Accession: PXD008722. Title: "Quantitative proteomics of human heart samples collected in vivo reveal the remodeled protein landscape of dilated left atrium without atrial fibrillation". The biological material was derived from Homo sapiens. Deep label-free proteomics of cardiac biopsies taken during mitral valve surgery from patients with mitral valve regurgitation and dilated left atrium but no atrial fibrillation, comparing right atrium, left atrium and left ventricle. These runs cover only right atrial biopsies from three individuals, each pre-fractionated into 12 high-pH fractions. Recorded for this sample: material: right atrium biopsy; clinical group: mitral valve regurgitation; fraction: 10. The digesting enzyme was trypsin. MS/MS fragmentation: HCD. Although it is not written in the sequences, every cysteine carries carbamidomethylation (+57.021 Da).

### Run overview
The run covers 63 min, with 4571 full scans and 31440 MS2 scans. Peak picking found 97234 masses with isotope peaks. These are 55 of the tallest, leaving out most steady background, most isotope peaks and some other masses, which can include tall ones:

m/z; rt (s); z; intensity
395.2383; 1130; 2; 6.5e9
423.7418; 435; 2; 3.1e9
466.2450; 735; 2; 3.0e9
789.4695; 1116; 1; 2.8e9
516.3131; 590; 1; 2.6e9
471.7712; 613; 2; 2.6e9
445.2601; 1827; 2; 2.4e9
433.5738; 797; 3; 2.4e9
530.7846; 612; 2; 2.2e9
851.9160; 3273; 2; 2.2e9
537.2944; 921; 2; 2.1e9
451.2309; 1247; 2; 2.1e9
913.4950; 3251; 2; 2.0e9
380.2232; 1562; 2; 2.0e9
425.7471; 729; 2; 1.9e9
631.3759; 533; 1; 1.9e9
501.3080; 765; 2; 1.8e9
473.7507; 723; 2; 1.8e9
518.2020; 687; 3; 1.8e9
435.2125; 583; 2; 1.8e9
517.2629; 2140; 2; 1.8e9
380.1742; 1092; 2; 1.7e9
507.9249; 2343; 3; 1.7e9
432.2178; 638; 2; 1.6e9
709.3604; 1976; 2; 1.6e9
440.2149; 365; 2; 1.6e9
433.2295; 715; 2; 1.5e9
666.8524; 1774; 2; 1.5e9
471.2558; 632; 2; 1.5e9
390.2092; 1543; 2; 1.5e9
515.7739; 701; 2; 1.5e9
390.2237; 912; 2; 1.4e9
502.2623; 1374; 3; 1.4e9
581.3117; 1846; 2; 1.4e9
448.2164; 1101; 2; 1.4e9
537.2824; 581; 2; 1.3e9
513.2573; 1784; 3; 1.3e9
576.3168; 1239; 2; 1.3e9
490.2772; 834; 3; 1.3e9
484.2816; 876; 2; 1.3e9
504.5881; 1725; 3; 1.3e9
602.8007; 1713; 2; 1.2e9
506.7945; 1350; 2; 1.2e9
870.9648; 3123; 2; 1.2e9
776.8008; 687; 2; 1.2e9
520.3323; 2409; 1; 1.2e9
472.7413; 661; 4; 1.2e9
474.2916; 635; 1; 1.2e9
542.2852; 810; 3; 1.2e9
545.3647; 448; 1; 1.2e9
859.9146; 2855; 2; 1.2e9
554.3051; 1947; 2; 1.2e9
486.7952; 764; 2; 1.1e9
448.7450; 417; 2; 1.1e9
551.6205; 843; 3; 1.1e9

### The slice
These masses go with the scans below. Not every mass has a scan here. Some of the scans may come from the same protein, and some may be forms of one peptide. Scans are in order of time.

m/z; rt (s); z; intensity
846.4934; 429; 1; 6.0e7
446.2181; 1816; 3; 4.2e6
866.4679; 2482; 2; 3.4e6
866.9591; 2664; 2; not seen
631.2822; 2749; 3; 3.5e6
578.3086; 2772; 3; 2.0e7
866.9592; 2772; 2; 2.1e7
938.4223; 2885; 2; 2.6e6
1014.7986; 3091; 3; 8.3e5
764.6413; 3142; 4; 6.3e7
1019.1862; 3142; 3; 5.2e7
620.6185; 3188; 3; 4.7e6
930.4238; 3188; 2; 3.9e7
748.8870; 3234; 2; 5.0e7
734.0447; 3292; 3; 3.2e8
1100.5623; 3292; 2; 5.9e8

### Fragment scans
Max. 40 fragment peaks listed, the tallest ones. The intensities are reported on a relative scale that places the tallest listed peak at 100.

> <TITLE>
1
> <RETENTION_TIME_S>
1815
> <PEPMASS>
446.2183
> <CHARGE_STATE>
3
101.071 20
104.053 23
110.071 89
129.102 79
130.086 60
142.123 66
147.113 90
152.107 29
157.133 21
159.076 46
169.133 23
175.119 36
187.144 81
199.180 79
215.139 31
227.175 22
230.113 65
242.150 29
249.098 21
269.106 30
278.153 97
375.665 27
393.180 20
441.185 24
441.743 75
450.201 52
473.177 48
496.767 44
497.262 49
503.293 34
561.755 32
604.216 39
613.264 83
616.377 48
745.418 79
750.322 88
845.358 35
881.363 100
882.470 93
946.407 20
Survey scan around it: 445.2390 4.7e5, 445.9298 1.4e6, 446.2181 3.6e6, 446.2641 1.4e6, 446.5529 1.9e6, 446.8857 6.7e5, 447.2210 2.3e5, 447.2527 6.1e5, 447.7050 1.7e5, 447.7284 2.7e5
Best match: LTGAIMHYGN[Deamidated]MK
Confidence: 99%
Other candidates: nothing close
Annotated peaks:
104.053	M immonium
110.071	H immonium
129.102	y1-H2O
130.086	y1-NH3
147.113	y1
159.076	internal TG
187.144	a2
215.139	b2
230.113	internal TGA
242.150	internal GAI
269.106	internal MH
278.153	y2
375.665	y6++
393.180	y3
441.185	y7++
450.201	y4
473.177	internal HYGN[Deamidated]
561.755	y10++
613.264	y5
750.322	y6
881.363	y7

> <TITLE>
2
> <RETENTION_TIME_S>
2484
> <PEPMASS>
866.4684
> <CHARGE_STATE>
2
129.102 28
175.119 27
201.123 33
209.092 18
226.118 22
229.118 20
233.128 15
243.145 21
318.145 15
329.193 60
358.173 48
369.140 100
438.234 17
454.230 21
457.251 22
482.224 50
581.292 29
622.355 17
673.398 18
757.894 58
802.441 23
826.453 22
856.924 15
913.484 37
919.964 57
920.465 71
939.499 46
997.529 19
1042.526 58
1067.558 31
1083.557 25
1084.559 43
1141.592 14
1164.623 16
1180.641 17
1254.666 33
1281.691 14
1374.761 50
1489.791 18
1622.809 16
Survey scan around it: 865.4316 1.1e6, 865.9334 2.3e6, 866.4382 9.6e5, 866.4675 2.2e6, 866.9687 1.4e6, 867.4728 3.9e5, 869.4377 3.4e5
Best match: NKDPLNETVVALYQK
Confidence: 90%
Other candidates: nothing close
Annotated peaks:
129.102	y1-H2O
226.118	b2-NH3
243.145	b2
358.173	b3
438.234	y3
622.355	y5
1164.623	y10
1374.761	y12
1489.791	y13

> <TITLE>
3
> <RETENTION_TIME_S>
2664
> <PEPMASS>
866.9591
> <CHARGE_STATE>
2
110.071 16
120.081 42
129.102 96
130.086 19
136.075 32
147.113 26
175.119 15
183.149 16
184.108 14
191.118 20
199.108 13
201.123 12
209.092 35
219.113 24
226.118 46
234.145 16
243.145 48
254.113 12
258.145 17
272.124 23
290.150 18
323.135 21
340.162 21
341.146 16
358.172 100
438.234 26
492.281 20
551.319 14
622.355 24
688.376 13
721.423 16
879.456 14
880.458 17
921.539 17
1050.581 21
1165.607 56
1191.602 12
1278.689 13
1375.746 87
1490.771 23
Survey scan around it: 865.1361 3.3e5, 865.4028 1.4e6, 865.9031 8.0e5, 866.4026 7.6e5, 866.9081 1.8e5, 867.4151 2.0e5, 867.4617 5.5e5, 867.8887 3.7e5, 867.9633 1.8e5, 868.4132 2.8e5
Against scan 2, this peptide measures about 0.98 Da heavier. The peaks in common include that scan's b2, b3, y3 and y5. Shifted by that mass: scan 2's y10 to 1165.607, y12 to 1375.746, y13 to 1490.771.
Best match: NKDPLN[Deamidated]ETVVALYQK
Confidence: 99%
Other candidates: nothing close
Annotated peaks:
129.102	y1-H2O
130.086	y1-NH3
136.075	Y immonium
147.113	y1
201.123	internal TV
226.118	b2-NH3
243.145	b2
258.145	y2-NH3
340.162	b3-H2O
341.146	b3-NH3
358.172	b3
438.234	y3
551.319	y4
622.355	y5
688.376	y12++
721.423	y6
921.539	y8
1050.581	y9
1165.607	y10
1278.689	y11
1375.746	y12
1490.771	y13

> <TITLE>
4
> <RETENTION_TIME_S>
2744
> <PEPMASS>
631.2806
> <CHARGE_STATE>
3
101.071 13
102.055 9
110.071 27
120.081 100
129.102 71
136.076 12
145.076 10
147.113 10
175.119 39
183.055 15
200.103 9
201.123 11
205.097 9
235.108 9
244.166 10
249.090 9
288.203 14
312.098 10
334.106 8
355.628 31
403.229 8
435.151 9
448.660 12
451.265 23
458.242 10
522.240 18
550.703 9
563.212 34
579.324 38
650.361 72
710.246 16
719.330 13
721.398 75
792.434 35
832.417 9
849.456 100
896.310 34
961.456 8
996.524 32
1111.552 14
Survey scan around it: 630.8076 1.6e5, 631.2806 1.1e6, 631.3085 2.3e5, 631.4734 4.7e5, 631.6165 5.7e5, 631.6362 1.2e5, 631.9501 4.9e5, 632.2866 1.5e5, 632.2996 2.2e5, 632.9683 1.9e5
Best match: M[Oxidation]TDAQM[Oxidation]ADFGAAAQYLR
Confidence: 99%
Other candidates: nothing close
Annotated peaks:
101.071	Q immonium
120.081	F immonium
136.076	Y immonium
175.119	y1
200.103	internal AQ
205.097	internal FG
249.090	b2
288.203	y2
334.106	internal M[Oxidation]AD
435.151	b4
451.265	y3
563.212	b5
579.324	y4
650.361	y5
710.246	b6
721.398	y6
792.434	y7
849.456	y8
896.310	b8
996.524	y9
1111.552	y10

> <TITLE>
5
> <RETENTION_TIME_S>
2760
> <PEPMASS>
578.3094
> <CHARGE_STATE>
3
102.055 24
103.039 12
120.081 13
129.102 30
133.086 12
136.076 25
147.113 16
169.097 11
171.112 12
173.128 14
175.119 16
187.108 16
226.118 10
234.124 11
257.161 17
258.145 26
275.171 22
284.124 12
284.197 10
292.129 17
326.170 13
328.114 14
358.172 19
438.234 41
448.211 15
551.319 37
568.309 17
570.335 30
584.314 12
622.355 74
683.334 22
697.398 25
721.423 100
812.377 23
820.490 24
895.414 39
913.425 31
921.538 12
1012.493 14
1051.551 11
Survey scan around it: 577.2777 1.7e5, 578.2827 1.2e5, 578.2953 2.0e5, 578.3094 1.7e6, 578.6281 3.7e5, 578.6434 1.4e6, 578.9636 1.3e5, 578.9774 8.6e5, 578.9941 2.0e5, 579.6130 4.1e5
Same neutral mass as scan 3, in a different charge state, but 2 min later. Shared peaks include that scan's b3, y1, y3, y4, y5, y6 and y8.
Best match: NKDPLN[Deamidated]ETVVALYQK
Confidence: 98%
Other candidates: nothing close
Annotated peaks:
102.055	E immonium
129.102	y1-H2O
136.076	Y immonium
147.113	y1
171.112	internal VA
226.118	b2-NH3
257.161	y2-H2O
258.145	y2-NH3
275.171	y2
284.197	internal VAL
292.129	internal YQ
326.170	internal DPL
358.172	b3
438.234	y3
448.211	b8-H2O++
551.319	y4
568.309	b5
622.355	y5
683.334	b6
721.423	y6
812.377	b7
820.490	y7
895.414	b8-H2O
913.425	b8
921.538	y8
1012.493	b9

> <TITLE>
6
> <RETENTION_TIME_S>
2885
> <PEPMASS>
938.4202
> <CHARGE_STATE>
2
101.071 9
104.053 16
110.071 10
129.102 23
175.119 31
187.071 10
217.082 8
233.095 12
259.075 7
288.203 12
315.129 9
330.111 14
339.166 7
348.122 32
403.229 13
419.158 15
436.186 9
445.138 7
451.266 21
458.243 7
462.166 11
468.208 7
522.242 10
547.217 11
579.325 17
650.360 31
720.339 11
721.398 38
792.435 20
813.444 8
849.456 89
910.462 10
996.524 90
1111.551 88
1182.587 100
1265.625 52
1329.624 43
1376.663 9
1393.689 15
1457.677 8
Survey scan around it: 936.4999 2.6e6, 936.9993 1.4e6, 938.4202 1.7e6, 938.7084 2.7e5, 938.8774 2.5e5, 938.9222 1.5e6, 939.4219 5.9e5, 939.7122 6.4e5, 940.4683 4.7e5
Against scan 4, this peptide measures about 15.99 Da lighter. Recurring here: scan 4's y3, y4, y5, y6, y7, y8, y9 and y10. Moved by the same mass: that scan's b2 to 233.095, b4 to 419.158, b5 to 547.217.
Best match: MTDAQM[Oxidation]ADFGAAAQYLR
Confidence: 99%
Other candidates: nothing close
Annotated peaks:
101.071	Q immonium
104.053	M immonium
175.119	y1
187.071	internal DA
217.082	internal TD
233.095	b2
288.203	y2
315.129	internal DAQ
330.111	b3-H2O
348.122	b3
419.158	b4
451.266	y3
462.166	internal DAQM[Oxidation]
547.217	b5
579.325	y4
650.360	y5
720.339	y13-H2O++
721.398	y6
792.435	y7
849.456	y8
996.524	y9
1111.551	y10
1182.587	y11
1265.625	y12-CH4SO
1329.624	y12
1393.689	y13-CH4SO
1457.677	y13

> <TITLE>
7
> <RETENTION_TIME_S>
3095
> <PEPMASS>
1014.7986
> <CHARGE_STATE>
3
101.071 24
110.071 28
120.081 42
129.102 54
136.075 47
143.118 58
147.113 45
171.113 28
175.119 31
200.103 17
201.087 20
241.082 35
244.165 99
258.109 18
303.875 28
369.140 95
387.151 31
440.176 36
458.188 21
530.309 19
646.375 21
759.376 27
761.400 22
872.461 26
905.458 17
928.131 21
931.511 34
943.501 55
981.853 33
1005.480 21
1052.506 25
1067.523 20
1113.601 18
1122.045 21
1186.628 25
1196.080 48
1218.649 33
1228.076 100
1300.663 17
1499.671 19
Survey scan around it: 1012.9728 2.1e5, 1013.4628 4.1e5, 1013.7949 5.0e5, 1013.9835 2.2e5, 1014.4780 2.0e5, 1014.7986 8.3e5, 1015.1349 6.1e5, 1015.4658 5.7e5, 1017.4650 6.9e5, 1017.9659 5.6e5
Best match: EEQAEPDGTEDADKSAYLM[Dioxidation]GLNSADLLK
Confidence: 35%
Other candidates: nothing close
Annotated peaks:
101.071	Q immonium
129.102	y1-H2O
136.075	Y immonium
147.113	y1
241.082	b2-H2O
369.140	b3-H2O
387.151	b3
440.176	b4-H2O
458.188	b4
646.375	y6

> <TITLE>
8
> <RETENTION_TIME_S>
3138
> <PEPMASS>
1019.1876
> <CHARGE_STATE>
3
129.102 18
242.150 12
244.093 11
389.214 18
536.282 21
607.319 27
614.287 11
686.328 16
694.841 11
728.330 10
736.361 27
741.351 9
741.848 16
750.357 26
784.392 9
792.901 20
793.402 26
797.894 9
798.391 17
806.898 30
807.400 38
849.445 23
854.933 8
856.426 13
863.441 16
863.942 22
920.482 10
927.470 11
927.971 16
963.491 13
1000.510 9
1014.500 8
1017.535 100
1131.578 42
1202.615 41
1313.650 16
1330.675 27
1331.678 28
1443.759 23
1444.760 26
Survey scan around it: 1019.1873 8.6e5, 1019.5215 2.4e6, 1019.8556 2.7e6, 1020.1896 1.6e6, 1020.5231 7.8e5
Best match: KDNANANKGTLEDQIIQANPALEAFGNAK
Confidence: 99%
Other candidates: nothing close
Annotated peaks:
129.102	y1-H2O
242.150	internal QI
244.093	internal DQ
389.214	y4
536.282	y5
607.319	y6
614.287	b6
686.328	b13++
728.330	b7
736.361	y7
741.351	b14-H2O++
741.848	b14-NH3++
750.357	b14++
797.894	b15-H2O++
798.391	b15-NH3++
806.898	b15++
807.400	b15++ 13C
849.445	y8
854.933	b16-NH3++
856.426	b8
863.441	b16++
863.942	b16++ 13C
920.482	y9
927.470	b17++
927.971	b17++ 13C
1000.510	y10-NH3
1014.500	b10
1017.535	y10
1131.578	y11
1202.615	y12
1313.650	y13-NH3
1330.675	y13
1331.678	y13 13C
1443.759	y14
1444.760	y14 13C

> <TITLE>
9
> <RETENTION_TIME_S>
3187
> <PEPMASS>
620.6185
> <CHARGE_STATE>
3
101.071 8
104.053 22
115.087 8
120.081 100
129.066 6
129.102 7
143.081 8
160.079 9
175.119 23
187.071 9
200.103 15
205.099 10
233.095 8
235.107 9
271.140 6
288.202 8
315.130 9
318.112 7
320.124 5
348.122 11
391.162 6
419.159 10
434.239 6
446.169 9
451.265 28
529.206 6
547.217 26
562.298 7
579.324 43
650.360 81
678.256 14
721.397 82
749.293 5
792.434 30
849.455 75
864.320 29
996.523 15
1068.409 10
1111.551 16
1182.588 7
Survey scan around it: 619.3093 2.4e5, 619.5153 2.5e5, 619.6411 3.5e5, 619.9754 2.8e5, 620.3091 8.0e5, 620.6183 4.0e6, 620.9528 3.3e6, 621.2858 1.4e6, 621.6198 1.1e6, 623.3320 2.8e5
Compared with scan 6, this peptide measures about 15.99 Da lighter. The peaks in common include scan 6's y4, y5, y6, y7, y8, y9, y10 and y11.
Best match: MTDAQMADFGAAAQYLR
Confidence: 99%
Other candidates: nothing close
Annotated peaks:
101.071	Q immonium
104.053	M immonium
115.087	internal AA-CO
120.081	F immonium
129.066	internal GA
143.081	internal AA
175.119	y1
187.071	internal DA
200.103	internal AQ
205.099	a2
233.095	b2
271.140	internal AAQ
288.202	y2
315.130	internal DAQ
318.112	internal MAD
320.124	a3
348.122	b3
391.162	a4
419.159	b4
434.239	y3-NH3
446.169	internal DAQM
451.265	y3
529.206	b5-H2O
547.217	b5
562.298	y4-NH3
579.324	y4
650.360	y5
678.256	b6
721.397	y6
749.293	b7
792.434	y7
849.455	y8
864.320	b8
996.523	y9
1068.409	b10
1111.551	y10
1182.588	y11

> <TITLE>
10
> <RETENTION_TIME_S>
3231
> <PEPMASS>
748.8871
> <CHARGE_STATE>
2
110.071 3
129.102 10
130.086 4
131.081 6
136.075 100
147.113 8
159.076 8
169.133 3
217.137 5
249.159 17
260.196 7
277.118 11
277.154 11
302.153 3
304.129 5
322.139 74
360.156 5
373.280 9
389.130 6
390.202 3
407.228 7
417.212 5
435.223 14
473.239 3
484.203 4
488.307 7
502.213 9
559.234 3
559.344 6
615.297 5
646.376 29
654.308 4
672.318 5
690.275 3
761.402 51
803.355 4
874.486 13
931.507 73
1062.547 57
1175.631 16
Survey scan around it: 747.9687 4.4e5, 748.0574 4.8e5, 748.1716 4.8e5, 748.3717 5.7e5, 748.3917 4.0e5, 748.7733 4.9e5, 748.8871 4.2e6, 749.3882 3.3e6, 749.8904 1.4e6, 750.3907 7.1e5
Best match: SAYLMGLN[Deamidated]SADLLK
Confidence: 99%
Other candidates: nothing close
Annotated peaks:
129.102	y1-H2O
130.086	y1-NH3
131.081	a2
136.075	Y immonium
147.113	y1
159.076	b2
249.159	internal YL-CO
260.196	y2
277.154	internal YL
302.153	internal LMG
304.129	b3-H2O
322.139	b3
373.280	y3
389.130	internal N[Deamidated]SAD
407.228	a4
417.212	b4-H2O
435.223	b4
488.307	y4
559.344	y5
646.376	y6
761.402	y7
874.486	y8
931.507	y9
1062.547	y10
1175.631	y11

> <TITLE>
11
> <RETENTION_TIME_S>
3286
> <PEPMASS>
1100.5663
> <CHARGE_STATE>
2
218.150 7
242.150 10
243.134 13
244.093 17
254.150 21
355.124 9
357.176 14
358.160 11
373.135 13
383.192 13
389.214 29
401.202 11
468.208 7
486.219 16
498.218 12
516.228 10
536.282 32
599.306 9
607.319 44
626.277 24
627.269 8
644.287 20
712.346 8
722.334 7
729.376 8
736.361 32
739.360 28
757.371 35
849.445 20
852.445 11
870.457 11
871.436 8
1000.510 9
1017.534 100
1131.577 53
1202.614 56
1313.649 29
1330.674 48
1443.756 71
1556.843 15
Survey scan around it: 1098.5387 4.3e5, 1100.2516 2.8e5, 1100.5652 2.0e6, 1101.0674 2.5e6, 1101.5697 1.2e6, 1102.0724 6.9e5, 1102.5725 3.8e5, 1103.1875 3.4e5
Compared with scan 8, the neutral mass is about 855.42 Da lighter. Shared peaks include that scan's y6, y7, y8, y10, y11, y12, y13 and y14.
Best match: GTLEDQIIQANPALEAFGNAK
Confidence: 99%
Other candidates: nothing close
Annotated peaks:
218.150	y2
242.150	internal QI
243.134	internal LE
244.093	internal DQ
254.150	b3-H2O
355.124	internal EDQ-H2O
357.176	internal DQI
358.160	internal LED
373.135	internal EDQ
383.192	b4-H2O
389.214	y4
401.202	b4
486.219	internal LEDQ
498.218	b5-H2O
516.228	b5
536.282	y5
607.319	y6
626.277	b6-H2O
644.287	b6
729.376	a7
736.361	y7
739.360	b7-H2O
757.371	b7
849.445	y8
852.445	b8-H2O
870.457	b8
1000.510	y10-NH3
1017.534	y10
1131.577	y11
1202.614	y12
1313.649	y13-NH3
1330.674	y13
1443.756	y14
1556.843	y15

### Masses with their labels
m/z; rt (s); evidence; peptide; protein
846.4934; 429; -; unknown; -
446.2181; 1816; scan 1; LTGAIMHYGN[Deamidated]MK; MYH6
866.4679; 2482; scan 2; NKDPLNETVVALYQK; MYH6
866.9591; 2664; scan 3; NKDPLN[Deamidated]ETVVALYQK; MYH6
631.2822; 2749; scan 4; M[Oxidation]TDAQM[Oxidation]ADFGAAAQYLR; MYH6
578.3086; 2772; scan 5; NKDPLN[Deamidated]ETVVALYQK; MYH6
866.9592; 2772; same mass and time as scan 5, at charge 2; NKDPLN[Deamidated]ETVVALYQK; MYH6
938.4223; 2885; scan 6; MTDAQM[Oxidation]ADFGAAAQYLR; MYH6
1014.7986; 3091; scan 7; EEQAEPDGTEDADKSAYLM[Dioxidation]GLNSADLLK (only a guess); MYH6, if the peptide is right
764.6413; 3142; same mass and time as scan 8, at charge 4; KDNANANKGTLEDQIIQANPALEAFGNAK; MYH6
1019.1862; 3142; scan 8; KDNANANKGTLEDQIIQANPALEAFGNAK; MYH6
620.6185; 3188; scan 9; MTDAQMADFGAAAQYLR; MYH6
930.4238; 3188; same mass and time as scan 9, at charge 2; MTDAQMADFGAAAQYLR; MYH6
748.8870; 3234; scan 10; SAYLMGLN[Deamidated]SADLLK; MYH6 (or a close relative)
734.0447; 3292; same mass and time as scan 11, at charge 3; GTLEDQIIQANPALEAFGNAK; MYH6 (or a close relative)
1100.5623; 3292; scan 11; GTLEDQIIQANPALEAFGNAK; MYH6 (or a close relative)

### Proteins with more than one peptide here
- Scans 1, 2, 3, 4, 5, 6, 8, 9, 10 and 11: 6 peptides of Myosin-6 (MYH6, P13533). These scans cover residues 1-17, 207-235, 353-364, 385-398 and 598-612 of its 1939 residues. 2 of the peptides could also come from a close relative. Scan 7 may belong here too.